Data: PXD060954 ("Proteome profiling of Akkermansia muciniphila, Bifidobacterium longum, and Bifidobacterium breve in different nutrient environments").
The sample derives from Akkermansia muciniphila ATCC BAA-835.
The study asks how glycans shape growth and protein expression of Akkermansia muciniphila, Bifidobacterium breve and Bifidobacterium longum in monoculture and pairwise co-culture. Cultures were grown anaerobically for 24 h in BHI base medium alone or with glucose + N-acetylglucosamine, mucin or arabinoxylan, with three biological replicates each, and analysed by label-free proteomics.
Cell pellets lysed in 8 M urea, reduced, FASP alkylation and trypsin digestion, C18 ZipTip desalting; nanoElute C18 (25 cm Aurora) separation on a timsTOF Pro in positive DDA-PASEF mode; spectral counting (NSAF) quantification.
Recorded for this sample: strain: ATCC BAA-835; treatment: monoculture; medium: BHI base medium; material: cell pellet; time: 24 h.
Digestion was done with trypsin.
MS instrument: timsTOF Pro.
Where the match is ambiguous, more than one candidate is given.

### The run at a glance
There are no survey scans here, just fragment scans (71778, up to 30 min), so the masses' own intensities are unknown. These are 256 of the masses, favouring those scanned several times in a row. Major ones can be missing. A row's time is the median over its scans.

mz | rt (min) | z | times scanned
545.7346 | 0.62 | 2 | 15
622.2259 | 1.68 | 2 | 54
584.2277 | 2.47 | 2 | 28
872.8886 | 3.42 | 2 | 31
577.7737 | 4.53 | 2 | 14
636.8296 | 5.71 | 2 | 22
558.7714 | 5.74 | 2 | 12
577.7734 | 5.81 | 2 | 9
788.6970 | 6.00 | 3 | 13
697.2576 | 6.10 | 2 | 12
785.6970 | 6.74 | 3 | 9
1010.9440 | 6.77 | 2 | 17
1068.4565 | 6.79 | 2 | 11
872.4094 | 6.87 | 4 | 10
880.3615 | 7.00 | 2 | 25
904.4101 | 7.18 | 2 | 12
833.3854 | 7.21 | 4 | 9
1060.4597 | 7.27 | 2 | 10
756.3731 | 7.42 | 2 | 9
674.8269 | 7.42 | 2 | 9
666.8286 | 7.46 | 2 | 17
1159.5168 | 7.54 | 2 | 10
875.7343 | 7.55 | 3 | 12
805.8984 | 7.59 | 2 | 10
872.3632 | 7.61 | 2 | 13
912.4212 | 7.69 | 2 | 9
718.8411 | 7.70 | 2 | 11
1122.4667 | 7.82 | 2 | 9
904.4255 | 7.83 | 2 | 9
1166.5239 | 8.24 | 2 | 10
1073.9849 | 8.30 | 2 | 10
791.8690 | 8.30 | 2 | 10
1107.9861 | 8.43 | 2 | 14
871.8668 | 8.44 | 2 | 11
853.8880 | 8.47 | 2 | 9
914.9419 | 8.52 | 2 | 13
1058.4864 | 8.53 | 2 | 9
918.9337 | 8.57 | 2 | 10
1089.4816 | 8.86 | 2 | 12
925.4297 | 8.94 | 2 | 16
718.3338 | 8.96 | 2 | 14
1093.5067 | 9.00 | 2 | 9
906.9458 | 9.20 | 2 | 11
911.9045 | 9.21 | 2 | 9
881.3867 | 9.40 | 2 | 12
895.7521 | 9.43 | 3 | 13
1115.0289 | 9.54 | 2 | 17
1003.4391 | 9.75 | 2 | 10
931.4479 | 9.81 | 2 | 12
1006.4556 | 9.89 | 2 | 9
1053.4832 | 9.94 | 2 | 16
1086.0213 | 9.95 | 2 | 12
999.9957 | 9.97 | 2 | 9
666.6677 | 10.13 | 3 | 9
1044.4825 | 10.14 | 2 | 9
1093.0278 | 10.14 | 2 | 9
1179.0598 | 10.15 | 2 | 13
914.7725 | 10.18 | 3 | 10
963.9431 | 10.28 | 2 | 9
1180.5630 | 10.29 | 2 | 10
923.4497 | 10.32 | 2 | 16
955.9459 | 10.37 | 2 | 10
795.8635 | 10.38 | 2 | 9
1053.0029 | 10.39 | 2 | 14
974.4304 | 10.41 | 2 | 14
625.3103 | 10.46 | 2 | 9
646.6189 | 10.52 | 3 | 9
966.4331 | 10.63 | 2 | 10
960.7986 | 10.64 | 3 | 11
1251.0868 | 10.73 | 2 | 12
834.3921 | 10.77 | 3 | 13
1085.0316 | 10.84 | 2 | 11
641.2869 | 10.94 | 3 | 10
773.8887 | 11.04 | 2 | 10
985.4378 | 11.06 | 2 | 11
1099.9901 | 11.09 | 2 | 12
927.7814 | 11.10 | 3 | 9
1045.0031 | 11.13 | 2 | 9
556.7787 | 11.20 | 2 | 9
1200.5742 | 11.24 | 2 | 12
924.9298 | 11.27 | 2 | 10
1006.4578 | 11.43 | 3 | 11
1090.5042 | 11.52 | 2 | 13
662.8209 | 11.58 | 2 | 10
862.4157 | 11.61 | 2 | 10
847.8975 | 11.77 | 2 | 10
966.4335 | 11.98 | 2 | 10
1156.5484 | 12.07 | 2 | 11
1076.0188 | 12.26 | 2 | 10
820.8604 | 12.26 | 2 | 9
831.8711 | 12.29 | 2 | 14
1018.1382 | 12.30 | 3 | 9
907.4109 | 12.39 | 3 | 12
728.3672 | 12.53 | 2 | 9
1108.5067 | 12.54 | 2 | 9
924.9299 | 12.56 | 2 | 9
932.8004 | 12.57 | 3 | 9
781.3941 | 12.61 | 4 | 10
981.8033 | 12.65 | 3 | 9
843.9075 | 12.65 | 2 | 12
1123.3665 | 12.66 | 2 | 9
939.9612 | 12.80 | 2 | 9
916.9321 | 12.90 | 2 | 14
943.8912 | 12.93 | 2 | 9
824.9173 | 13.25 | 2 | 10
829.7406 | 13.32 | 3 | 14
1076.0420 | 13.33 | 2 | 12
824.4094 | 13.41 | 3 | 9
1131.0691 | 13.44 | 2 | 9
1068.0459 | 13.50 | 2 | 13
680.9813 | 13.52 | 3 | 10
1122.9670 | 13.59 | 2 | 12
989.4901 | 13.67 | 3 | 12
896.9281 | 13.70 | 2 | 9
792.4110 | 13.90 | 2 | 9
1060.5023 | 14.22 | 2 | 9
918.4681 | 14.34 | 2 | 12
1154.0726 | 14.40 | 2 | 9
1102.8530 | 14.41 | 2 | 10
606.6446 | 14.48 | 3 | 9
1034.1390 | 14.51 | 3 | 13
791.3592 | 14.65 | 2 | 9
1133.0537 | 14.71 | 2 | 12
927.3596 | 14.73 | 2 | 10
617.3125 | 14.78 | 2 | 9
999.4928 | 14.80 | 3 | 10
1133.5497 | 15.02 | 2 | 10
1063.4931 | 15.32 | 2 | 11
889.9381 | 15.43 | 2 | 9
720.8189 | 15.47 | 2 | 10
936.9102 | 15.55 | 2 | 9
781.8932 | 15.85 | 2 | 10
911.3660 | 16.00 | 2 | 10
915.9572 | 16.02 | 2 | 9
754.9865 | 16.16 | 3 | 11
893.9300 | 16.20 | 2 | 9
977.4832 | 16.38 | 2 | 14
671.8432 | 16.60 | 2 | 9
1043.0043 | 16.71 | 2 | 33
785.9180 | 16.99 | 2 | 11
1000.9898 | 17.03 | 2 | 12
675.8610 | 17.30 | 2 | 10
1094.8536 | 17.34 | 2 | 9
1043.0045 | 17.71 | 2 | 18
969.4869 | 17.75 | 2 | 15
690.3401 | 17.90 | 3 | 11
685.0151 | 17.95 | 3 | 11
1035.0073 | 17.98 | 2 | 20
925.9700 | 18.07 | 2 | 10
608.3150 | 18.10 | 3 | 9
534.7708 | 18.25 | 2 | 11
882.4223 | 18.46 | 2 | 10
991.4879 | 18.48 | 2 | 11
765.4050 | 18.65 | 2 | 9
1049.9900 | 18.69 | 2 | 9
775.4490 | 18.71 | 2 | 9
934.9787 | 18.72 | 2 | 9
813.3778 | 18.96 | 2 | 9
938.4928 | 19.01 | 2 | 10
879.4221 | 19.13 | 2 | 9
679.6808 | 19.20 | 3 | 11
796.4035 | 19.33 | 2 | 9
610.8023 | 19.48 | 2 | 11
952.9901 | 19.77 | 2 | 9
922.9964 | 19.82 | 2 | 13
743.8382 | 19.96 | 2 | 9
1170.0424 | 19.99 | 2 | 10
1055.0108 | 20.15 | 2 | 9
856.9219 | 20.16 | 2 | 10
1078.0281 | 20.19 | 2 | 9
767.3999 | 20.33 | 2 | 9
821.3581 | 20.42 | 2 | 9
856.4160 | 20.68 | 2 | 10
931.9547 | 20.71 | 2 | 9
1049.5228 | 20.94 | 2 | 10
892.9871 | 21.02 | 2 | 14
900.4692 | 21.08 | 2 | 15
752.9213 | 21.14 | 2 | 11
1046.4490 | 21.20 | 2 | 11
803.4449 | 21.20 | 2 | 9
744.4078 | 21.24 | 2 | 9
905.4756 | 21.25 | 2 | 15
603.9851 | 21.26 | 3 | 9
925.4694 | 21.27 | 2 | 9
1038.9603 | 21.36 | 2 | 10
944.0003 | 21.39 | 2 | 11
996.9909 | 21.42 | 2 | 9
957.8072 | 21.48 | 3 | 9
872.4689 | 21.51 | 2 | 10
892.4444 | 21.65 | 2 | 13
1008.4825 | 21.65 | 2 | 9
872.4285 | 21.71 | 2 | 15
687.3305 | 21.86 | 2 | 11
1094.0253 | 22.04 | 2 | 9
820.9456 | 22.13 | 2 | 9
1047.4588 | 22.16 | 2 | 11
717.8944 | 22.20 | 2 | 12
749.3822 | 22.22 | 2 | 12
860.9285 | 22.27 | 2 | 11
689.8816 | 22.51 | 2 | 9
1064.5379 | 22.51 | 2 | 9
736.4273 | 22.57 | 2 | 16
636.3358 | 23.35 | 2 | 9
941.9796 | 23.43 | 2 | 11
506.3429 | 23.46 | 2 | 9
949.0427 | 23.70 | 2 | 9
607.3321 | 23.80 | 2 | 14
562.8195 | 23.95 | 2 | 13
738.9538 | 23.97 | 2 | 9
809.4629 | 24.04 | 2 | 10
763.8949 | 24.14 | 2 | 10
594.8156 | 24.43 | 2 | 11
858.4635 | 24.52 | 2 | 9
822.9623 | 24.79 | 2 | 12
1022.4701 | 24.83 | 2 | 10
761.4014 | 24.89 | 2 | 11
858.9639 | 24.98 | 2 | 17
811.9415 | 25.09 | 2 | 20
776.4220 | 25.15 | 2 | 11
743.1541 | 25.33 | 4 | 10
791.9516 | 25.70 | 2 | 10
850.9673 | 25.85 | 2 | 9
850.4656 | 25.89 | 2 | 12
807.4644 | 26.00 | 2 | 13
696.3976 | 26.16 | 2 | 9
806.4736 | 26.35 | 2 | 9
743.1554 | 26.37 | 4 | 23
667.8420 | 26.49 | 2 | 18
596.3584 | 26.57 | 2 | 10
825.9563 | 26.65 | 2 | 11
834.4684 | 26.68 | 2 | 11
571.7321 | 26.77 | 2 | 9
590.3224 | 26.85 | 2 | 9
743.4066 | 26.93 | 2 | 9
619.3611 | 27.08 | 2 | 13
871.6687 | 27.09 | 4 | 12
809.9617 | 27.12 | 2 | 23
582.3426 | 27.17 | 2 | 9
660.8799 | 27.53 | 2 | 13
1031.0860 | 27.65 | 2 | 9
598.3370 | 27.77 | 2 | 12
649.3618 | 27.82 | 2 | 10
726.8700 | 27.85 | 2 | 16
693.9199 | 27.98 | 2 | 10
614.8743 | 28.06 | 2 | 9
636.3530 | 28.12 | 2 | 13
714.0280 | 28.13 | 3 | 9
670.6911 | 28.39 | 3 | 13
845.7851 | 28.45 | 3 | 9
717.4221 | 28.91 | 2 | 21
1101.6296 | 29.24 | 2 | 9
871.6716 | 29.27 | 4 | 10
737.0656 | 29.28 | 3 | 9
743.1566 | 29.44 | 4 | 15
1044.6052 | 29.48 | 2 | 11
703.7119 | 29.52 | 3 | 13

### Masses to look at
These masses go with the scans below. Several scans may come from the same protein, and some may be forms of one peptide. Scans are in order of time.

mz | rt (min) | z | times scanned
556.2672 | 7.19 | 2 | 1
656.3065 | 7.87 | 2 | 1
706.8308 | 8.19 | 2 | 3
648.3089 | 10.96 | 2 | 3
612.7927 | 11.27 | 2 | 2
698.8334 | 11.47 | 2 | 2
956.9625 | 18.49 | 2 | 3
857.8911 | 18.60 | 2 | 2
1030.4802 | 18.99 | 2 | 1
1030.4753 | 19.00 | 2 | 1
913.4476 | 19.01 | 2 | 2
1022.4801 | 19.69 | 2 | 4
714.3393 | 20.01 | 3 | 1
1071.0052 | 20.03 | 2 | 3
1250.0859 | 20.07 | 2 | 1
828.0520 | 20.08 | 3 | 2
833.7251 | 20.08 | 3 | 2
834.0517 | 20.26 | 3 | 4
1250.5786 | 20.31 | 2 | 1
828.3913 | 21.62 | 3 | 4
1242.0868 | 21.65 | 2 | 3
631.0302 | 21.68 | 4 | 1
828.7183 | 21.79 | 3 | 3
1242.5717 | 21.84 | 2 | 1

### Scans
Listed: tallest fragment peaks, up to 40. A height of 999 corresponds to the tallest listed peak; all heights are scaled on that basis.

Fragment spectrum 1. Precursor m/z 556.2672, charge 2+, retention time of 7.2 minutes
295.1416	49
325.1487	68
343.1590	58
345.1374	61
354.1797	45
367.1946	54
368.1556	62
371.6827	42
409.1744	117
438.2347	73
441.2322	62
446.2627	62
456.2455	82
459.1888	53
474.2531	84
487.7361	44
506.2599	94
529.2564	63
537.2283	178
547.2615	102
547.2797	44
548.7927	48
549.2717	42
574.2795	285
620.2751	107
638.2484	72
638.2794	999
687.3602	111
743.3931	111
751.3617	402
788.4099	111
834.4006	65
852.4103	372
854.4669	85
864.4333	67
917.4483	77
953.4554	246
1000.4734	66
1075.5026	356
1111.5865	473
Fragment annotation: y3 at 409.1744, y4 at 537.2283, y5 at 638.2794, y6 at 751.3617, y7 at 852.4103, y8 at 953.4554, b5 at 474.2531, y5-CH4SO at 574.2795, y5-H2O at 620.2751, y6-CH4SO at 687.3602, y7-CH4SO at 788.4099, y7-H2O at 834.4006, b4-H2O at 343.1590, b5-H2O at 456.2455, precursor-H2O 2+ at 547.2615, int. TQD at 345.1374
Possible peptides:
1. GTTTITQDM(ox)K - secure
Source protein: Outer membrane autotransporter barrel domain protein (Amuc_0687, B2UPY9)

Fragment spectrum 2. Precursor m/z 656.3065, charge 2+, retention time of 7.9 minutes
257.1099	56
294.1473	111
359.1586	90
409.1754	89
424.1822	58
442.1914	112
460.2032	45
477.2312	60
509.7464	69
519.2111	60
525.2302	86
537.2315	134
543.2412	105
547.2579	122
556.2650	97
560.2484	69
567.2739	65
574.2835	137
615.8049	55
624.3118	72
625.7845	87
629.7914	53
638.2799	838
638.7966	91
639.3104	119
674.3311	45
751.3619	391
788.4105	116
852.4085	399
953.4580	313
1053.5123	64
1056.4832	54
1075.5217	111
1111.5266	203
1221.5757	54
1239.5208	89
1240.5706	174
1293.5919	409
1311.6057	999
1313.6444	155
Relative to scan 1, the neutral mass is about 200.08 Da heavier. Shared peaks include scan 1's y3, y4, y5, y6, y7 and y8. Shifted by that mass: scan 1's b5 to 674.3311 (b7 here).
Fragment annotation: y2 at 294.1473, y3 at 409.1754, y4 at 537.2315, y5 at 638.2799, y6 at 751.3619, y7 at 852.4085, y8 at 953.4580, y8 2+ at 477.2312, y10 at 1111.5266, y10 2+ at 556.2650, y11 at 1240.5706, b4 at 359.1586, b5 at 460.2032, b7 at 674.3311, y5-CH4SO at 574.2835, y7-CH4SO at 788.4105, y10-H2O 2+ at 547.2579, b5-H2O at 442.1914, b6-H2O at 543.2412, precursor-CH4SO 2+ at 624.3118, precursor at 1311.6057
Possible peptides:
1. AEGTTTITQDM(ox)K - secure
Source protein: Outer membrane autotransporter barrel domain protein (Amuc_0687, B2UPY9)

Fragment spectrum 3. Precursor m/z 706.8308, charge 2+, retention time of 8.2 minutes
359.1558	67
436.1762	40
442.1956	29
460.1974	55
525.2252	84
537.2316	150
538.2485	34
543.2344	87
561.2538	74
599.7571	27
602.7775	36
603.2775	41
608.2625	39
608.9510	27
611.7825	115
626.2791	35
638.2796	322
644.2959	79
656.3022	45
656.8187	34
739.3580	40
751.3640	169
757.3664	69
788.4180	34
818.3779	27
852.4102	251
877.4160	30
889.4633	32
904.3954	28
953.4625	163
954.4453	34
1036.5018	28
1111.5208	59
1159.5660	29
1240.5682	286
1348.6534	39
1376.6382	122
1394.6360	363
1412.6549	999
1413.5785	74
Against scan 2, the neutral mass is about 101.05 Da heavier. Recurring here: that scan's y4, y5, y6, y7, y8, y10 and y11. Moved by the same mass: scan 2's b4 to 460.1974 (b5 here), b5 to 561.2538 (b6 here).
Fragment annotation: y4 at 537.2316, y5 at 638.2796, y6 at 751.3640, y7 at 852.4102, y8 at 953.4625, y10 at 1111.5208, y11 at 1240.5682, y12 2+ at 656.3022, b4 at 359.1558, b5 at 460.1974, b6 at 561.2538, y8-CH4SO at 889.4633, y9-H2O at 1036.5018, y11-H2O 2+ at 611.7825, b5-H2O at 442.1956, b6-H2O at 543.2344, b7-H2O at 644.2959, b8-H2O at 757.3664, precursor at 1412.6549
Possible peptides:
1. TAEGTTTITQDM(ox)K - secure
Source protein: Outer membrane autotransporter barrel domain protein (Amuc_0687, B2UPY9)

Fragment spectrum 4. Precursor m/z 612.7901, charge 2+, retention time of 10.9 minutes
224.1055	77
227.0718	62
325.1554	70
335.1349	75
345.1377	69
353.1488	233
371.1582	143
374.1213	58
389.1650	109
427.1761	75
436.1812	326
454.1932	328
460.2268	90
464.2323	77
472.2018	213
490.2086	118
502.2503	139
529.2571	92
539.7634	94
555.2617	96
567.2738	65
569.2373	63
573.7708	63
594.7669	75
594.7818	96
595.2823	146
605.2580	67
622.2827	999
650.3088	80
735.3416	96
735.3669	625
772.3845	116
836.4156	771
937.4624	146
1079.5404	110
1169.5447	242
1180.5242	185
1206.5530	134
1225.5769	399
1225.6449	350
Fragment annotation: y5 at 622.2827, y6 at 735.3669, y7 at 836.4156, y8 at 937.4624, b4 at 389.1650, b5 at 490.2086, y5-NH3 at 605.2580, y8-H2O 2+ at 460.2268, b4-H2O at 371.1582, b5-H2O at 472.2018, int. TQD at 345.1377
Possible peptides:
1. EGTTTITQDMK - probable
Source protein: Outer membrane autotransporter barrel domain protein (Amuc_0687, B2UPY9)

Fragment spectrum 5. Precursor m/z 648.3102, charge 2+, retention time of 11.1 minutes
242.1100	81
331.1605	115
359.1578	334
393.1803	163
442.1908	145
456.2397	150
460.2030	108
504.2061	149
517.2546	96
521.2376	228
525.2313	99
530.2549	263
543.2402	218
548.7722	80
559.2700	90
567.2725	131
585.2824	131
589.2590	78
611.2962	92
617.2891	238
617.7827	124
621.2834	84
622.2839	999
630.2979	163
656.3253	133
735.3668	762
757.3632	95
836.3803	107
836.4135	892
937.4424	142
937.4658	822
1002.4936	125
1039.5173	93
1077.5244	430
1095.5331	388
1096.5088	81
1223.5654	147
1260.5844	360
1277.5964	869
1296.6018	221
Against scan 2, this peptide measures about 15.99 Da lighter. Shared peaks include scan 2's b4 and b5. Shifted by that mass: scan 2's y3 to 393.1803, y4 to 521.2376, y5 to 622.2839, y6 to 735.3668, y7 to 836.4135.
Fragment annotation: y3 at 393.1803, y4 at 521.2376, y5 at 622.2839, y6 at 735.3668, y7 at 836.4135, y8 at 937.4658, y10 at 1095.5331, b4 at 359.1578, b5 at 460.2030, y4-NH3 at 504.2061, y10-H2O at 1077.5244, b5-H2O at 442.1908, b6-H2O at 543.2402, b7-H2O at 656.3253, b8-H2O at 757.3632, a4 at 331.1605
Possible peptides:
1. AEGTTTITQDMK - secure
Source protein: Outer membrane autotransporter barrel domain protein (Amuc_0687, B2UPY9)

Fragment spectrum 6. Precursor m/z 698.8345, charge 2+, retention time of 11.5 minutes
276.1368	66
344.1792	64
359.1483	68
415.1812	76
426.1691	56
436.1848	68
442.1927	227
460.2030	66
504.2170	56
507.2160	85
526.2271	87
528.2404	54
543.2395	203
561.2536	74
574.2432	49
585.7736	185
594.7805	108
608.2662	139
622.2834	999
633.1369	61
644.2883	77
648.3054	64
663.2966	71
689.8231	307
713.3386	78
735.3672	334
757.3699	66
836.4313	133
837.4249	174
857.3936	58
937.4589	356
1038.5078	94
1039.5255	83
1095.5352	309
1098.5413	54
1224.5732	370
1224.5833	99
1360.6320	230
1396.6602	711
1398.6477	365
Relative to scan 3, this peptide measures about 15.99 Da lighter. Recurring here: that scan's b5 and b6. Moved by the same mass: that scan's y5 to 622.2834, y6 to 735.3672, y8 to 937.4589, y10 to 1095.5352, y11 to 1224.5732.
Fragment annotation: y5 at 622.2834, y6 at 735.3672, y8 at 937.4589, y9 at 1038.5078, y10 at 1095.5352, y11 at 1224.5732, y12 2+ at 648.3054, b5 at 460.2030, b6 at 561.2536, y4-NH3 at 504.2170, b5-H2O at 442.1927, b6-H2O at 543.2395, b7-H2O at 644.2883, b8-H2O at 757.3699, precursor-H2O 2+ at 689.8231, precursor at 1396.6602
Possible peptides:
1. TAEGTTTITQDMK - secure
Source protein: Outer membrane autotransporter barrel domain protein (Amuc_0687, B2UPY9)

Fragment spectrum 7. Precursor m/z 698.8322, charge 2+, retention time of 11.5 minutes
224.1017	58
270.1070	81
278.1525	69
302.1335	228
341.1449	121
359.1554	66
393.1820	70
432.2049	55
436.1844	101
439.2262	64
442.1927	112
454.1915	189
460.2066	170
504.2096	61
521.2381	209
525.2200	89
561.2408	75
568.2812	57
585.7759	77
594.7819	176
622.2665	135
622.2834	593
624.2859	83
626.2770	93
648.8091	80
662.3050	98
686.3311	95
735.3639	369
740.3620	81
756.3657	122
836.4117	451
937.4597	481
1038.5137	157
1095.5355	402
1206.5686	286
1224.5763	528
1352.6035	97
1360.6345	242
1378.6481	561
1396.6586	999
Same precursor as scan 6 and at about the same time. Recurring here: scan 6's b5, b6, y5, y6, y8, y9, y10 and y11.
Fragment annotation: y2 at 278.1525, y3 at 393.1820, y4 at 521.2381, y5 at 622.2834, y6 at 735.3639, y7 at 836.4117, y8 at 937.4597, y9 at 1038.5137, y10 at 1095.5355, y11 at 1224.5763, b3 at 302.1335, b4 at 359.1554, b5 at 460.2066, b6 at 561.2408, b7 at 662.3050, y4-NH3 at 504.2096, y11-H2O at 1206.5686, b4-H2O at 341.1449, b5-H2O at 442.1927, a5 at 432.2049, precursor at 1396.6586
Possible peptides:
1. TAEGTTTITQDMK - secure
Source protein: Outer membrane autotransporter barrel domain protein (Amuc_0687, B2UPY9)

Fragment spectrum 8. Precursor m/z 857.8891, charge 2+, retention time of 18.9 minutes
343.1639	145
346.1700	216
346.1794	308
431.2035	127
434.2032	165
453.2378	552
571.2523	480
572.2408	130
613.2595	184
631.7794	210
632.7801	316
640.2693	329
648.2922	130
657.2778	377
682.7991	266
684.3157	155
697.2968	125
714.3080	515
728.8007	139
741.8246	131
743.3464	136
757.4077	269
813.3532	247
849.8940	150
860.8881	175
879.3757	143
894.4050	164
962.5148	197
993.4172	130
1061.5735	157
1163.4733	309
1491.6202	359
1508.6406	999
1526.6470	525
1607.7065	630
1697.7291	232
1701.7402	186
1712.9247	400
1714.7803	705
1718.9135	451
Fragment annotation: y4 at 453.2378, b4 at 343.1639, b6 at 571.2523, b12 at 1163.4733, b15 at 1526.6470, b7-H2O at 640.2693, b8-H2O at 697.2968, b15-H2O at 1508.6406, b16-H2O at 1607.7065, int. GNVY at 434.2032
Possible peptides:
1. GIDGPMSGYNGNVYTVA - probable
Source protein: Outer membrane autotransporter barrel domain protein (Amuc_0687, B2UPY9)

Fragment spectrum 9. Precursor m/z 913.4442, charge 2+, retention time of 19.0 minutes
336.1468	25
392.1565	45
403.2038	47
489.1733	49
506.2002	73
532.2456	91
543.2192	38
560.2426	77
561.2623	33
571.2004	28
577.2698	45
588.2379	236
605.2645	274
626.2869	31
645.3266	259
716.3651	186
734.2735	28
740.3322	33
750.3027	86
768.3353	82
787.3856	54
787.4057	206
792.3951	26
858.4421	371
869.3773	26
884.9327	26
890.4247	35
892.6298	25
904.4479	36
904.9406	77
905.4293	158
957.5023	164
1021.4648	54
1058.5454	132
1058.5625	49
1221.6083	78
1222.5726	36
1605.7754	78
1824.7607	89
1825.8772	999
Fragment annotation: y3 at 403.2038, y4 at 532.2456, y5 at 645.3266, y6 at 716.3651, y7 at 787.4057, y8 at 858.4421, y9 at 957.5023, y10 at 1058.5625, y11 at 1221.6083, y15 at 1605.7754, y16 2+ at 884.9327, b4 at 392.1565, b5 at 506.2002, b6 at 605.2645, b7 at 768.3353, b8 at 869.3773, b5-NH3 at 489.1733, b6-NH3 at 588.2379, b10-H2O at 1021.4648, a6 at 577.2698, a7 at 740.3322, precursor-H2O 2+ at 904.4479, precursor-NH3 2+ at 904.9406, precursor at 1825.8772
Possible peptides:
1. GYNGNVYTVAAALENNR - secure
Source protein: Outer membrane autotransporter barrel domain protein (Amuc_0687, B2UPY9)

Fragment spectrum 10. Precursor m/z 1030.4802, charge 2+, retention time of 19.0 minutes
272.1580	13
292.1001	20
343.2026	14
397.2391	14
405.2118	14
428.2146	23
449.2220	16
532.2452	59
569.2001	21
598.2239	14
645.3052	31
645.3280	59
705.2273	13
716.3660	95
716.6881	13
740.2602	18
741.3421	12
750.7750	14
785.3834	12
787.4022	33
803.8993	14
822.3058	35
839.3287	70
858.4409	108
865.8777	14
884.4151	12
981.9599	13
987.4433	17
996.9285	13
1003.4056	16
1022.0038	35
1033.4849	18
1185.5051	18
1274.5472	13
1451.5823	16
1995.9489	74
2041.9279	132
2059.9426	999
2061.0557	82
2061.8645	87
Compared with scan 9, the neutral mass is about 234.07 Da heavier. Recurring here: that scan's y4, y5, y6, y7 and y8. Shifted by that mass: that scan's b5 to 740.2602 (b7 here), b6 to 839.3287 (b8 here).
Fragment annotation: y4 at 532.2452, y5 at 645.3280, y6 at 716.3660, y7 at 787.4022, y8 at 858.4409, b5 at 569.2001, b7 at 740.2602, b8 at 839.3287, b8-NH3 at 822.3058, precursor at 2059.9426, int. TVA at 272.1580, int. ALEN at 428.2146
Possible peptides:
1. M(ox)SGYNGNVYTVAAALENNR - secure
Source protein: Outer membrane autotransporter barrel domain protein (Amuc_0687, B2UPY9)

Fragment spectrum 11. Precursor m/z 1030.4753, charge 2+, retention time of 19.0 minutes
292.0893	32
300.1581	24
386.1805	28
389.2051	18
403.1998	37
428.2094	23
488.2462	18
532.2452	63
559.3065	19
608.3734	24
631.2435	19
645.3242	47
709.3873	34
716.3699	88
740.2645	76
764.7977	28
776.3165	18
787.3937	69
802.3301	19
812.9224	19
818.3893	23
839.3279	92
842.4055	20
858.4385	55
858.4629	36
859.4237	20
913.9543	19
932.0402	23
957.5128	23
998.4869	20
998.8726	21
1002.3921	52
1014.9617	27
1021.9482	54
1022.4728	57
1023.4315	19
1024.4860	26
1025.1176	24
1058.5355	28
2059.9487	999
Same precursor as scan 10 and at about the same time. Shared peaks include scan 10's b7, b8, y4, y5, y6, y7 and y8.
Fragment annotation: y3 at 403.1998, y4 at 532.2452, y5 at 645.3242, y6 at 716.3699, y7 at 787.3937, y8 at 858.4385, y9 at 957.5128, y10 at 1058.5355, b3 at 292.0893, b7 at 740.2645, b8 at 839.3279, b9 at 1002.3921, y3-NH3 at 386.1805, precursor-NH3 2+ at 1021.9482, precursor at 2059.9487, int. ALEN at 428.2094
Possible peptides:
1. M(ox)SGYNGNVYTVAAALENNR - secure
Source protein: Outer membrane autotransporter barrel domain protein (Amuc_0687, B2UPY9)

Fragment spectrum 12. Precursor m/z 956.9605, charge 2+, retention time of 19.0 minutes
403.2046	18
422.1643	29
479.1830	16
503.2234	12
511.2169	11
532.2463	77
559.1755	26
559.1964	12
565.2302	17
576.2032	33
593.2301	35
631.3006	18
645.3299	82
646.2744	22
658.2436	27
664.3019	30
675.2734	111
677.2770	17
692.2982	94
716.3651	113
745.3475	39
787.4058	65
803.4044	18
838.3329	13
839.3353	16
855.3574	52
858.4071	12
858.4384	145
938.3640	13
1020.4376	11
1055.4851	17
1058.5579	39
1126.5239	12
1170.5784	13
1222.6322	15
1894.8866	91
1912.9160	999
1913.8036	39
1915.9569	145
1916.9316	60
Compared with scan 9, this peptide measures about 87.03 Da heavier. Shared peaks include scan 9's y3, y4, y5, y6, y7, y8 and y10. Moved by the same mass: scan 9's b4 to 479.1830 (b5 here), b5 to 593.2301 (b6 here), b6 to 692.2982 (b7 here), b7 to 855.3574 (b8 here).
Fragment annotation: y3 at 403.2046, y4 at 532.2463, y5 at 645.3299, y6 at 716.3651, y7 at 787.4058, y8 at 858.4384, y10 at 1058.5579, y15 2+ at 803.4044, b4 at 422.1643, b5 at 479.1830, b6 at 593.2301, b7 at 692.2982, b8 at 855.3574, b10 at 1055.4851, b11 at 1126.5239, b6-NH3 at 576.2032, b7-NH3 at 675.2734, b8-NH3 at 838.3329, a7 at 664.3019, precursor at 1912.9160
Possible peptides:
1. SGYNGNVYTVAAALENNR - secure
Source protein: Outer membrane autotransporter barrel domain protein (Amuc_0687, B2UPY9)

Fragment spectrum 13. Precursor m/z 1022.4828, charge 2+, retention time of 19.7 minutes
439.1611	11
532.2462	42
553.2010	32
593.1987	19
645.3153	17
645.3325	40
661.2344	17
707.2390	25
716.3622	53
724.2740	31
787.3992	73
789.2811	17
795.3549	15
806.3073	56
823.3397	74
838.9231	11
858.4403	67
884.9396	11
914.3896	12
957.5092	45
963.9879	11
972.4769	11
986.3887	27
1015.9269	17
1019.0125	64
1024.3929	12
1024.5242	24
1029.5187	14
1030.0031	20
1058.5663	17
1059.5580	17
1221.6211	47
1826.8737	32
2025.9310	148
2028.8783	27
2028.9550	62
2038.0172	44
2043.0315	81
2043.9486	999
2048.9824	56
Relative to scan 11, this peptide measures about 15.98 Da lighter. Recurring here: scan 11's y4, y5, y6, y7, y8 and y9. Shifted by that mass: scan 11's b7 to 724.2740, b8 to 823.3397, b9 to 986.3887.
Fragment annotation: y4 at 532.2462, y5 at 645.3325, y6 at 716.3622, y7 at 787.3992, y8 at 858.4403, y9 at 957.5092, y10 at 1058.5663, y11 at 1221.6211, y16 2+ at 884.9396, b4 at 439.1611, b5 at 553.2010, b7 at 724.2740, b8 at 823.3397, b9 at 986.3887, b6-NH3 at 593.1987, b7-NH3 at 707.2390, b8-NH3 at 806.3073, precursor at 2043.9486
Possible peptides:
1. MSGYNGNVYTVAAALENNR - secure
Source protein: Outer membrane autotransporter barrel domain protein (Amuc_0687, B2UPY9)

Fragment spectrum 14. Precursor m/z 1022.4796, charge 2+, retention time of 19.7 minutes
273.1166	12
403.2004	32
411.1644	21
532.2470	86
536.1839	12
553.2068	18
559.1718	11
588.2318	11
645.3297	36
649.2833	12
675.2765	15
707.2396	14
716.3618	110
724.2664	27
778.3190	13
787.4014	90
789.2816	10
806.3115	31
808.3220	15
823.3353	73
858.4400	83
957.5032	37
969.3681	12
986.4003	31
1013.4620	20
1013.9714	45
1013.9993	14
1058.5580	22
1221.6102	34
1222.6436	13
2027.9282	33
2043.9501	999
The same precursor as scan 13 and at about the same time. The peaks in common include scan 13's y4, y5, y6, y7, y8, y9, y10 and y11.
Fragment annotation: y3 at 403.2004, y4 at 532.2470, y5 at 645.3297, y6 at 716.3618, y7 at 787.4014, y8 at 858.4400, y9 at 957.5032, y10 at 1058.5580, y11 at 1221.6102, b5 at 553.2068, b7 at 724.2664, b8 at 823.3353, b9 at 986.4003, b5-NH3 at 536.1839, b7-NH3 at 707.2396, b8-NH3 at 806.3115, b9-NH3 at 969.3681, precursor-H2O 2+ at 1013.4620, precursor-NH3 2+ at 1013.9714, precursor at 2043.9501
Possible peptides:
1. MSGYNGNVYTVAAALENNR - secure
Source protein: Outer membrane autotransporter barrel domain protein (Amuc_0687, B2UPY9)

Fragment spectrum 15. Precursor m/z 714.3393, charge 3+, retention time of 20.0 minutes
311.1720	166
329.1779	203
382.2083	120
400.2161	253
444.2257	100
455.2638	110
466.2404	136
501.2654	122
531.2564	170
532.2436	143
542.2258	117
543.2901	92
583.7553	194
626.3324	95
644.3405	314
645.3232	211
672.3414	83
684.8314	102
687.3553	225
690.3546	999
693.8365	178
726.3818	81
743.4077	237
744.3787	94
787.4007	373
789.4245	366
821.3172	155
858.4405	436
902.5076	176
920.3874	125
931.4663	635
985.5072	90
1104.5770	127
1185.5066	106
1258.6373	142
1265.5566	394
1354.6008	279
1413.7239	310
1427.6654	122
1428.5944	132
Relative to scan 13, the neutral mass is about 97.05 Da heavier. Recurring here: scan 13's y4, y5, y7 and y8. Shifted by that mass: scan 13's b7 to 821.3172 (b8 here), b8 to 920.3874 (b9 here).
Fragment annotation: y4 at 532.2436, y5 at 645.3232, y7 at 787.4007, y8 at 858.4405, b8 at 821.3172, b9 at 920.3874, b13 at 1354.6008, b12-H2O at 1265.5566
Possible peptides:
1. PMSGYNGNVYTVAAALENNR - probable
Source protein: Outer membrane autotransporter barrel domain protein (Amuc_0687, B2UPY9)

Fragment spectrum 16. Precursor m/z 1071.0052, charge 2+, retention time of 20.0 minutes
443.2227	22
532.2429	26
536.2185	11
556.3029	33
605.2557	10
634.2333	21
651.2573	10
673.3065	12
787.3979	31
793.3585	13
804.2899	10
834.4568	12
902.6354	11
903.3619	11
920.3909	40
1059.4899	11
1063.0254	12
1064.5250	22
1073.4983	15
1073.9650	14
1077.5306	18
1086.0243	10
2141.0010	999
Same neutral mass as scan 15, at another charge and at about the same time. The peaks in common include that scan's b9, y4 and y7.
Fragment annotation: y4 at 532.2429, y7 at 787.3979, b5 at 536.2185, b9 at 920.3909, b8-NH3 at 804.2899, b9-NH3 at 903.3619, precursor at 2141.0010
Possible peptides:
1. PMSGYNGNVYTVAAALENNR - uncertain
Source protein: Outer membrane autotransporter barrel domain protein (Amuc_0687, B2UPY9), if the peptide is right

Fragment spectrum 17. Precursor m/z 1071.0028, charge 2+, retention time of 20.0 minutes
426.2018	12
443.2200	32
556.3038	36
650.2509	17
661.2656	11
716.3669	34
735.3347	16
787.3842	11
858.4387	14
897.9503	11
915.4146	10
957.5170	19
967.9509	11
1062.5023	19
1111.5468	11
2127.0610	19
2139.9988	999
Compared with scan 13, the neutral mass is about 97.04 Da heavier. The peaks in common include that scan's y6, y8 and y9. Moved by the same mass: scan 13's b5 to 650.2509 (b6 here).
Fragment annotation: y6 at 716.3669, y8 at 858.4387, y9 at 957.5170, b6 at 650.2509, precursor-NH3 2+ at 1062.5023
Possible peptides:
1. PMSGYNGNVYTVAAALENNR - uncertain
Source protein: Outer membrane autotransporter barrel domain protein (Amuc_0687, B2UPY9), if the peptide is right

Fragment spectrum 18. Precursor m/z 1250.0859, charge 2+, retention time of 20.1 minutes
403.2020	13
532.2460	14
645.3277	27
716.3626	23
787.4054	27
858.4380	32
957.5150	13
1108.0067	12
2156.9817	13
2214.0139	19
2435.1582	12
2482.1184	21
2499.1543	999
Compared with scan 10, the neutral mass is about 439.21 Da heavier. Recurring here: that scan's y4, y5, y6, y7 and y8.
Fragment annotation: y3 at 403.2020, y4 at 532.2460, y5 at 645.3277, y6 at 716.3626, y7 at 787.4054, y8 at 858.4380, y9 at 957.5150, y20 at 2156.9817, y21 at 2214.0139, precursor at 2499.1543
Possible peptides:
1. GIDGPM(ox)SGYNGNVYTVAAALENNR - probable
Source protein: Outer membrane autotransporter barrel domain protein (Amuc_0687, B2UPY9)

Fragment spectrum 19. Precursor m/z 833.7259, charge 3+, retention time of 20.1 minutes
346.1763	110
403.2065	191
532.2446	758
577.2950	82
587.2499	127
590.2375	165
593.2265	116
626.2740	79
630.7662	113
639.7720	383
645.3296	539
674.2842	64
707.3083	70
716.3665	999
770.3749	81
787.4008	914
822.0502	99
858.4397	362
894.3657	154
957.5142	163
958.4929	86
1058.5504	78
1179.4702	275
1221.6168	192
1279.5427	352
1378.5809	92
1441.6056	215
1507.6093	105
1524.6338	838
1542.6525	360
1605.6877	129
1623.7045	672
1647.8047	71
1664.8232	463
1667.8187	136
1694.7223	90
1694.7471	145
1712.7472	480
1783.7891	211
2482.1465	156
Same neutral mass as scan 18, in a different charge state and at about the same time. The peaks in common include that scan's y3, y4, y5, y6, y7, y8 and y9.
Fragment annotation: y3 at 403.2065, y4 at 532.2446, y5 at 645.3296, y6 at 716.3665, y7 at 787.4008, y8 at 858.4397, y9 at 957.5142, y10 at 1058.5504, y11 at 1221.6168, b6 at 587.2499, b7 at 674.2842, b9 at 894.3657, b12 at 1179.4702, b14 at 1441.6056, b15 at 1542.6525, b17 at 1712.7472, b18 at 1783.7891, y7-NH3 at 770.3749, b15-H2O at 1524.6338, b16-H2O at 1623.7045, b17-H2O at 1694.7471
Possible peptides:
1. GIDGPM(ox)SGYNGNVYTVAAALENNR - secure
Source protein: Outer membrane autotransporter barrel domain protein (Amuc_0687, B2UPY9)

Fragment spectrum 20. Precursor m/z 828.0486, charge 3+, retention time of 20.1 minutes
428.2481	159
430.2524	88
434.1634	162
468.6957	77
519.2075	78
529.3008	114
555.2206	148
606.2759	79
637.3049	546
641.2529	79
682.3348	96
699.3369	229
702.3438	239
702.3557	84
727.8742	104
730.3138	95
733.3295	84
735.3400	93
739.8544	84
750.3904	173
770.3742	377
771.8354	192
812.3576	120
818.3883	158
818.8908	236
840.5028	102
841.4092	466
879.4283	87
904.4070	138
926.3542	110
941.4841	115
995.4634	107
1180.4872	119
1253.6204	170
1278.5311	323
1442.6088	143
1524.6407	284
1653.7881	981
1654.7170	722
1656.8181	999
Fragment annotation: y6 at 699.3369, y7 at 770.3742, y8 at 841.4092, b13 at 1278.5311, b15-H2O at 1524.6407
Possible peptides:
1. GIDGPM(ox)SGYNGNVYTVAAALEN(-nh3)NR - outside chance
2. GIDGPM(ox)SGYNGNVYTVAAALENN(-nh3)R - outside chance
The doubt is over which residue is modified.
Source protein: Outer membrane autotransporter barrel domain protein (Amuc_0687, B2UPY9), if the peptide is right

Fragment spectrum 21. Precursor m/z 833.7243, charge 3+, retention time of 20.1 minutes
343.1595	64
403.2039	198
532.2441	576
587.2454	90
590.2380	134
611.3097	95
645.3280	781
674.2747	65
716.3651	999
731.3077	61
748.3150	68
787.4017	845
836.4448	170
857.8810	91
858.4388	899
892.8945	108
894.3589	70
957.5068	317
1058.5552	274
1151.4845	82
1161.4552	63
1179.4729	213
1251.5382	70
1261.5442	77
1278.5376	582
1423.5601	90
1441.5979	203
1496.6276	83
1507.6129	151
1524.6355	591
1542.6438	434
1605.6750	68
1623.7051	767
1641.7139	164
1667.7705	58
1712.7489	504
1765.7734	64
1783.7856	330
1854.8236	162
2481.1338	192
Same precursor as scan 19 and at about the same time. The peaks in common include that scan's y3, y4, y5, y6, y7, y8, y9 and y10.
Fragment annotation: y3 at 403.2039, y4 at 532.2441, y5 at 645.3280, y6 at 716.3651, y7 at 787.4017, y8 at 858.4388, y9 at 957.5068, y10 at 1058.5552, y11 2+ at 611.3097, b4 at 343.1595, b6 at 587.2454, b7 at 674.2747, b9 at 894.3589, b12 at 1179.4729, b13 at 1278.5376, b14 at 1441.5979, b15 at 1542.6438, b16 at 1641.7139, b17 at 1712.7489, b18 at 1783.7856, b19 at 1854.8236, b12-H2O at 1161.4552, b15-H2O at 1524.6355, b16-H2O at 1623.7051, b18-H2O at 1765.7734
Possible peptides:
1. GIDGPM(ox)SGYNGNVYTVAAALENNR - secure
Source protein: Outer membrane autotransporter barrel domain protein (Amuc_0687, B2UPY9)

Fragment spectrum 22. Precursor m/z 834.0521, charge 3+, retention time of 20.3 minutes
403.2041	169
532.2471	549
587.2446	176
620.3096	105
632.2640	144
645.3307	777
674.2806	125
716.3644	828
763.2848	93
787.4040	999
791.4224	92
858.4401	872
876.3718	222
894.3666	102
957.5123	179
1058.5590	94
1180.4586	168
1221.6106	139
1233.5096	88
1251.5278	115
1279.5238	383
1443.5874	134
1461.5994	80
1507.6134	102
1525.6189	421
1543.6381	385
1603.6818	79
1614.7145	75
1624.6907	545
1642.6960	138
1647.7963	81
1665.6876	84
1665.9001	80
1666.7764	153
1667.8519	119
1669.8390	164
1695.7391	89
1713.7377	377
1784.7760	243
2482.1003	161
Against scan 18, the neutral mass is about 0.98 Da heavier. The peaks in common include that scan's y3, y4, y5, y6, y7, y8 and y9.
Fragment annotation: y3 at 403.2041, y4 at 532.2471, y5 at 645.3307, y6 at 716.3644, y7 at 787.4040, y8 at 858.4401, y9 at 957.5123, y10 at 1058.5590, y11 at 1221.6106, b6 at 587.2446, b7 at 674.2806, b9 at 894.3666, b12 at 1180.4586, b13 at 1279.5238, b15 at 1543.6381, b16 at 1642.6960, b17 at 1713.7377, b18 at 1784.7760, b15-H2O at 1525.6189, b16-H2O at 1624.6907, b17-H2O at 1695.7391, a13 at 1251.5278, a16 at 1614.7145
Possible peptides:
1. GIDGPM(ox)SGYN(deam)GNVYTVAAALENNR - favoured
2. GIDGPM(ox)SGYNGN(deam)VYTVAAALENNR - outside chance
The doubt is over which residue is modified.
Source protein: Outer membrane autotransporter barrel domain protein (Amuc_0687, B2UPY9)

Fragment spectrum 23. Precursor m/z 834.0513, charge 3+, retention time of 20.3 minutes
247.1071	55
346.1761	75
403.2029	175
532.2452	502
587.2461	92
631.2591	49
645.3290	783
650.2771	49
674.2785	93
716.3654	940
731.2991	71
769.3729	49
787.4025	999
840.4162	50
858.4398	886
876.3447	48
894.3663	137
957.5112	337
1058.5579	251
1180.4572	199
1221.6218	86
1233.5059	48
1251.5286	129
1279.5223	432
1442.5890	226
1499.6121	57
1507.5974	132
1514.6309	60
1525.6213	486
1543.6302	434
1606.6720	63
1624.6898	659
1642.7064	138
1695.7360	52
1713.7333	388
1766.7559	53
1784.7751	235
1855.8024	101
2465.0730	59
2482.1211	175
Compared with scan 18, the neutral mass is about 0.97 Da heavier. Recurring here: that scan's y3, y4, y5, y6, y7, y8 and y9.
Fragment annotation: y3 at 403.2029, y4 at 532.2452, y5 at 645.3290, y6 at 716.3654, y7 at 787.4025, y8 at 858.4398, y9 at 957.5112, y10 at 1058.5579, y11 at 1221.6218, b6 at 587.2461, b7 at 674.2785, b8 at 731.2991, b9 at 894.3663, b12 at 1180.4572, b13 at 1279.5223, b14 at 1442.5890, b15 at 1543.6302, b16 at 1642.7064, b17 at 1713.7333, b18 at 1784.7751, b19 at 1855.8024, b9-H2O at 876.3447, b15-H2O at 1525.6213, b16-H2O at 1624.6898, b17-H2O at 1695.7360, b18-H2O at 1766.7559, a13 at 1251.5286
Possible peptides:
1. GIDGPM(ox)SGYN(deam)GNVYTVAAALENNR - favoured
2. GIDGPM(ox)SGYNGN(deam)VYTVAAALENNR - outside chance
The doubt is over which residue is modified.
Source protein: Outer membrane autotransporter barrel domain protein (Amuc_0687, B2UPY9)

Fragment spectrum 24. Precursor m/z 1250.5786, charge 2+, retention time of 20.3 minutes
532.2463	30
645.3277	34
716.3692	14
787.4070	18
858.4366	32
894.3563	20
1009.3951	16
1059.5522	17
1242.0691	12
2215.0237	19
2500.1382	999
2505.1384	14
Compared with scan 18, the neutral mass is about 0.99 Da heavier. Shared peaks include that scan's y4, y5, y6, y7 and y8. Moved by the same mass: that scan's y21 to 2215.0237.
Fragment annotation: y4 at 532.2463, y5 at 645.3277, y6 at 716.3692, y7 at 787.4070, y8 at 858.4366, y21 at 2215.0237, b9 at 894.3563, b10 at 1009.3951, precursor-NH3 2+ at 1242.0691, precursor at 2500.1382
Possible peptides:
1. GIDGPM(ox)SGYN(deam)GNVYTVAAALENNR - favoured
2. GIDGPM(ox)SGYNGNVYTVAAALENNR at M+1 - outside chance
The 1 Da shift has two readings: isotope or deamidation.
Source protein: Outer membrane autotransporter barrel domain protein (Amuc_0687, B2UPY9)

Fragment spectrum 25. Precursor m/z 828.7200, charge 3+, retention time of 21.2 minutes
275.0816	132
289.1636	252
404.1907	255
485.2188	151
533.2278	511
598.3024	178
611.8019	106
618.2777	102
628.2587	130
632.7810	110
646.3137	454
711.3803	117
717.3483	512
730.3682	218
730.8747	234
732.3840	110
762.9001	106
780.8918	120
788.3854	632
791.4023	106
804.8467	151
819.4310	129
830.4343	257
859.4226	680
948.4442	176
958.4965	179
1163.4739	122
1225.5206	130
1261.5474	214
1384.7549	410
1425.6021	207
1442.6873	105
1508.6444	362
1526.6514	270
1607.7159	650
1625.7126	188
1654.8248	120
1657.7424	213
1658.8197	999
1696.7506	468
Fragment annotation: y2 at 289.1636, y3 at 404.1907, y4 at 533.2278, y5 at 646.3137, y6 at 717.3483, y7 at 788.3854, y8 at 859.4226, y9 at 958.4965, y11 2+ at 611.8019, b12 at 1163.4739, b14 at 1425.6021, b15 at 1526.6514, b16 at 1625.7126, b17 at 1696.7506, y18-H2O 2+ at 948.4442, b15-H2O at 1508.6444, b16-H2O at 1607.7159
Possible peptides:
1. GIDGPMSGYNGNVYTVAAALEN(deam)NR - favoured
2. GIDGPMSGYNGNVYTVAAALENN(deam)R - outside chance
The doubt is over which residue is modified.
Source protein: Outer membrane autotransporter barrel domain protein (Amuc_0687, B2UPY9)

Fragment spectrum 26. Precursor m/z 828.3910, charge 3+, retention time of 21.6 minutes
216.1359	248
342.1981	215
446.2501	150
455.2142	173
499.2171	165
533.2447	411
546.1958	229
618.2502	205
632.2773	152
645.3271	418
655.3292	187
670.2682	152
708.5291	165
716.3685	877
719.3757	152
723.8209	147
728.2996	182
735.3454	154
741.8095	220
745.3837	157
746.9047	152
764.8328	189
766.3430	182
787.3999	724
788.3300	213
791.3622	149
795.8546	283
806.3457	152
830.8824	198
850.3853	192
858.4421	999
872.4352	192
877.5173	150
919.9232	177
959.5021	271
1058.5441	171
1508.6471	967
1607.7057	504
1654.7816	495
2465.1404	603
Compared with scan 21, this peptide measures about 16.00 Da lighter. Recurring here: that scan's y5, y6, y7, y8 and y10.
Fragment annotation: y5 at 645.3271, y6 at 716.3685, y7 at 787.3999, y8 at 858.4421, y10 at 1058.5441, b15-H2O at 1508.6471, b16-H2O at 1607.7057
Possible peptides:
1. GIDGPMSGYNGNVYTVAAALENNR - uncertain
Source protein: Outer membrane autotransporter barrel domain protein (Amuc_0687, B2UPY9), if the peptide is right

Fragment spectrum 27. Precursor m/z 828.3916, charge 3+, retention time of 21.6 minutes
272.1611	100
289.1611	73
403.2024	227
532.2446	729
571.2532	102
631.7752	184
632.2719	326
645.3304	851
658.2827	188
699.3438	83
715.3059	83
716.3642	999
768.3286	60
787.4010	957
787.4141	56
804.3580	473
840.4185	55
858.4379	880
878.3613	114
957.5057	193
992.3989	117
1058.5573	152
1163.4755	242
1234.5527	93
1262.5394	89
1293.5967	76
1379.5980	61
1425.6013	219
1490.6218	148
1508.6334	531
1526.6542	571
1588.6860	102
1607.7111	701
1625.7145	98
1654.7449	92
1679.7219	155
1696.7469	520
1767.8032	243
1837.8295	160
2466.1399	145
Compared with scan 21, the neutral mass is about 16.00 Da lighter. The peaks in common include scan 21's y3, y4, y5, y6, y7, y8, y9 and y10. Shifted by that mass: scan 21's b6 to 571.2532, b7 to 658.2827, b9 to 878.3613, b12 to 1163.4755, b13 to 1262.5394.
Fragment annotation: y2 at 289.1611, y3 at 403.2024, y4 at 532.2446, y5 at 645.3304, y6 at 716.3642, y7 at 787.4010, y8 at 858.4379, y9 at 957.5057, y10 at 1058.5573, b6 at 571.2532, b7 at 658.2827, b8 at 715.3059, b9 at 878.3613, b10 at 992.3989, b12 at 1163.4755, b13 at 1262.5394, b14 at 1425.6013, b15 at 1526.6542, b16 at 1625.7145, b17 at 1696.7469, b18 at 1767.8032, y6-NH3 at 699.3438, y8-H2O at 840.4185, b15-H2O at 1508.6334, b16-H2O at 1607.7111, b17-NH3 at 1679.7219, a13 at 1234.5527, int. TVA at 272.1611
Possible peptides:
1. GIDGPMSGYNGNVYTVAAALENNR - secure
Source protein: Outer membrane autotransporter barrel domain protein (Amuc_0687, B2UPY9)

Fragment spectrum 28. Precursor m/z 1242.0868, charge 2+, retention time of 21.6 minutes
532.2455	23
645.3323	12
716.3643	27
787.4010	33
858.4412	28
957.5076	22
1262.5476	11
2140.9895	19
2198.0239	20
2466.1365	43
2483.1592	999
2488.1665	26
The same neutral mass as scan 27, at another charge and at about the same time. Shared peaks include scan 27's b13, y4, y5, y6, y7, y8 and y9.
Fragment annotation: y4 at 532.2455, y5 at 645.3323, y6 at 716.3643, y7 at 787.4010, y8 at 858.4412, y9 at 957.5076, y20 at 2140.9895, y21 at 2198.0239, b13 at 1262.5476, precursor at 2483.1592
Possible peptides:
1. GIDGPMSGYNGNVYTVAAALENNR - probable
Source protein: Outer membrane autotransporter barrel domain protein (Amuc_0687, B2UPY9)

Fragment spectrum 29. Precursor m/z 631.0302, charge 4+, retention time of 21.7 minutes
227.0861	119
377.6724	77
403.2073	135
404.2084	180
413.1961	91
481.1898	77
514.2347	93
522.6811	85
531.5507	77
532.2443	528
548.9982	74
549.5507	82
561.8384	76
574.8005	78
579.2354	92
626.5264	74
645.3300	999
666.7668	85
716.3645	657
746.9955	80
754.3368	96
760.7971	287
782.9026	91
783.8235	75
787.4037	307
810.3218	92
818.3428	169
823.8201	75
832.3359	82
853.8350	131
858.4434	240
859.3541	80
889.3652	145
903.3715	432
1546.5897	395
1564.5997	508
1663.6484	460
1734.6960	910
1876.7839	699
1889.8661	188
Fragment annotation: y3 at 403.2073, y4 at 532.2443, y5 at 645.3300, y6 at 716.3645, y7 at 787.4037, y8 at 858.4434, b15 at 1564.5997, b16 at 1663.6484, b17 at 1734.6960, b19 at 1876.7839, y4-H2O at 514.2347, b15-H2O at 1546.5897, precursor-H2O 4+ at 626.5264
Possible peptides:
1. GIDGPMSGYNGNVYTVAAALENNR and a calcium ion in place of two protons (+37.947 Da), position not fixed by the fragments - uncertain
Source protein: Outer membrane autotransporter barrel domain protein (Amuc_0687, B2UPY9), if the peptide is right

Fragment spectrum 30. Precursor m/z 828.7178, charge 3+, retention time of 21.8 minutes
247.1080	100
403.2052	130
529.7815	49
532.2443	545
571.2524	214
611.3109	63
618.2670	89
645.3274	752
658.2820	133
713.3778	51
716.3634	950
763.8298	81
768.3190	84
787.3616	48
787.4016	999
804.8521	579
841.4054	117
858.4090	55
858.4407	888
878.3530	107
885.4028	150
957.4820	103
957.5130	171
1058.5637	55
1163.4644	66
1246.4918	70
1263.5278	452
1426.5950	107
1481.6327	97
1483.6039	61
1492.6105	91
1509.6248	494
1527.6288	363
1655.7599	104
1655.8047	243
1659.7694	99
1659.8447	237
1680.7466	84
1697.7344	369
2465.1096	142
Relative to scan 28, this peptide measures about 0.97 Da heavier. Recurring here: that scan's y4, y5, y6, y7, y8 and y9. Moved by the same mass: scan 28's b13 to 1263.5278.
Fragment annotation: y3 at 403.2052, y4 at 532.2443, y5 at 645.3274, y6 at 716.3634, y7 at 787.4016, y8 at 858.4407, y9 at 957.5130, y10 at 1058.5637, y10 2+ at 529.7815, y11 2+ at 611.3109, b6 at 571.2524, b7 at 658.2820, b13 at 1263.5278, b14 at 1426.5950, b15 at 1527.6288, b17 at 1697.7344, y8-NH3 at 841.4054, b13-NH3 at 1246.4918, b15-H2O at 1509.6248
Possible peptides:
1. GIDGPMSGYN(deam)GNVYTVAAALENNR - favoured
2. GIDGPMSGYNGN(deam)VYTVAAALENNR - outside chance
The doubt is over which residue is modified.
Source protein: Outer membrane autotransporter barrel domain protein (Amuc_0687, B2UPY9), if the peptide is right

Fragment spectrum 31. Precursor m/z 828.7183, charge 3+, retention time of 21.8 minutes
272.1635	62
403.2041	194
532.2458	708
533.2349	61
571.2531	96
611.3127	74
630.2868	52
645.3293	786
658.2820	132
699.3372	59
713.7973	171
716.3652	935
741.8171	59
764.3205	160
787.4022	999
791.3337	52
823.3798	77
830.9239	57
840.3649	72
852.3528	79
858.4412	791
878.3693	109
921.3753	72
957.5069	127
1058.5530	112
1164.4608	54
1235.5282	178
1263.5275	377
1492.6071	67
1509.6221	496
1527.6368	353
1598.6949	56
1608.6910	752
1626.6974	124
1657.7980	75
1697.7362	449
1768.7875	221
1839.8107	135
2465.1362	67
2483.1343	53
Against scan 28, the neutral mass is about 0.97 Da heavier. The peaks in common include scan 28's y4, y5, y6, y7, y8 and y9. Moved by the same mass: scan 28's b13 to 1263.5275.
Fragment annotation: y3 at 403.2041, y4 at 532.2458, y5 at 645.3293, y6 at 716.3652, y7 at 787.4022, y8 at 858.4412, y9 at 957.5069, y10 at 1058.5530, y11 2+ at 611.3127, b6 at 571.2531, b7 at 658.2820, b9 at 878.3693, b12 at 1164.4608, b13 at 1263.5275, b15 at 1527.6368, b16 at 1626.6974, b17 at 1697.7362, b18 at 1768.7875, b19 at 1839.8107, y6-NH3 at 699.3372, b15-H2O at 1509.6221, b16-H2O at 1608.6910, a7 at 630.2868, a13 at 1235.5282
Possible peptides:
1. GIDGPMSGYN(deam)GNVYTVAAALENNR - favoured
2. GIDGPMSGYNGN(deam)VYTVAAALENNR - outside chance
The doubt is over which residue is modified.
Source protein: Outer membrane autotransporter barrel domain protein (Amuc_0687, B2UPY9)

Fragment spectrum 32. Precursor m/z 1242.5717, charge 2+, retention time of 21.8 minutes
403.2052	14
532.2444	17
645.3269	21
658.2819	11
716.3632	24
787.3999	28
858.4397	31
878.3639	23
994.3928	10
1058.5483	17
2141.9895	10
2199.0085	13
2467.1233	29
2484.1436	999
Against scan 28, the neutral mass is about 0.97 Da heavier. The peaks in common include scan 28's y4, y5, y6, y7 and y8. Moved by the same mass: that scan's y20 to 2141.9895, y21 to 2199.0085.
Fragment annotation: y3 at 403.2052, y4 at 532.2444, y5 at 645.3269, y6 at 716.3632, y7 at 787.3999, y8 at 858.4397, y10 at 1058.5483, y20 at 2141.9895, y21 at 2199.0085, b7 at 658.2819, b9 at 878.3639, precursor at 2484.1436
Possible peptides:
1. GIDGPMSGYN(deam)GNVYTVAAALENNR - favoured
2. GIDGPMSGYNGN(deam)VYTVAAALENNR - outside chance
The doubt is over which residue is modified.
Source protein: Outer membrane autotransporter barrel domain protein (Amuc_0687, B2UPY9)

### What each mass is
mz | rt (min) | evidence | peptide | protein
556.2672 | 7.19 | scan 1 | GTTTITQDM(ox)K | Outer membrane autotransporter barrel domain protein (B2UPY9)
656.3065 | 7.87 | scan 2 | AEGTTTITQDM(ox)K | Outer membrane autotransporter barrel domain protein (B2UPY9)
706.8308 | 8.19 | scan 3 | TAEGTTTITQDM(ox)K | Outer membrane autotransporter barrel domain protein (B2UPY9)
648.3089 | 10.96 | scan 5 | AEGTTTITQDMK | Outer membrane autotransporter barrel domain protein (B2UPY9)
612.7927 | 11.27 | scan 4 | EGTTTITQDMK | Outer membrane autotransporter barrel domain protein (B2UPY9)
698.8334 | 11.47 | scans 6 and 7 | TAEGTTTITQDMK | Outer membrane autotransporter barrel domain protein (B2UPY9)
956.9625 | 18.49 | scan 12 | SGYNGNVYTVAAALENNR | Outer membrane autotransporter barrel domain protein (B2UPY9)
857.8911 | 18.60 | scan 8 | GIDGPMSGYNGNVYTVA | Outer membrane autotransporter barrel domain protein (B2UPY9)
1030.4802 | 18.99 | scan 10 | M(ox)SGYNGNVYTVAAALENNR | Outer membrane autotransporter barrel domain protein (B2UPY9)
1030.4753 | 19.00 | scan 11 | M(ox)SGYNGNVYTVAAALENNR | Outer membrane autotransporter barrel domain protein (B2UPY9)
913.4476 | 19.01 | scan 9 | GYNGNVYTVAAALENNR | Outer membrane autotransporter barrel domain protein (B2UPY9)
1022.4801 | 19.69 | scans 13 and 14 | MSGYNGNVYTVAAALENNR | Outer membrane autotransporter barrel domain protein (B2UPY9)
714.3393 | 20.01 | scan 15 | PMSGYNGNVYTVAAALENNR | Outer membrane autotransporter barrel domain protein (B2UPY9)
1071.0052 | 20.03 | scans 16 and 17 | PMSGYNGNVYTVAAALENNR (uncertain) | Outer membrane autotransporter barrel domain protein (B2UPY9), if the peptide is right
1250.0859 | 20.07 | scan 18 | GIDGPM(ox)SGYNGNVYTVAAALENNR | Outer membrane autotransporter barrel domain protein (B2UPY9)
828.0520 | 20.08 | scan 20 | GIDGPM(ox)SGYNGNVYTVAAALEN(-nh3)NR (only a guess) | Outer membrane autotransporter barrel domain protein (B2UPY9), if the peptide is right
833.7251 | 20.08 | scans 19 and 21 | GIDGPM(ox)SGYNGNVYTVAAALENNR | Outer membrane autotransporter barrel domain protein (B2UPY9)
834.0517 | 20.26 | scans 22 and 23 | GIDGPM(ox)SGYN(deam)GNVYTVAAALENNR (site uncertain) | Outer membrane autotransporter barrel domain protein (B2UPY9)
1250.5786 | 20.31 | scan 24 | GIDGPM(ox)SGYN(deam)GNVYTVAAALENNR (uncertain) | Outer membrane autotransporter barrel domain protein (B2UPY9)
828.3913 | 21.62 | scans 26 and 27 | GIDGPMSGYNGNVYTVAAALENNR | Outer membrane autotransporter barrel domain protein (B2UPY9)
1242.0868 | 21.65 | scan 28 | GIDGPMSGYNGNVYTVAAALENNR | Outer membrane autotransporter barrel domain protein (B2UPY9)
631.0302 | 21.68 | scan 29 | GIDGPMSGYNGNVYTVAAALENNR with a calcium ion in place of two protons (+37.947 Da); the site is not settled (only a guess) | Outer membrane autotransporter barrel domain protein (B2UPY9), if the peptide is right
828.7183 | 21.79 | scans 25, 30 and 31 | GIDGPMSGYN(deam)GNVYTVAAALENNR (site uncertain) | Outer membrane autotransporter barrel domain protein (B2UPY9)
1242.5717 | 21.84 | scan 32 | GIDGPMSGYN(deam)GNVYTVAAALENNR (site uncertain) | Outer membrane autotransporter barrel domain protein (B2UPY9)

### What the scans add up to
- Scans 1, 2, 3, 4, 5, 6, 7, 8, 9, 10, 11, 12, 13, 14, 15, 18, 19, 21, 22, 23, 24, 25, 27, 28, 31 and 32: 10 peptides of Outer membrane autotransporter barrel domain protein (Amuc_0687, B2UPY9). These scans cover residues 645-681 of its 1044 residues. Scans 16, 17, 20, 26, 29 and 30 may belong here too.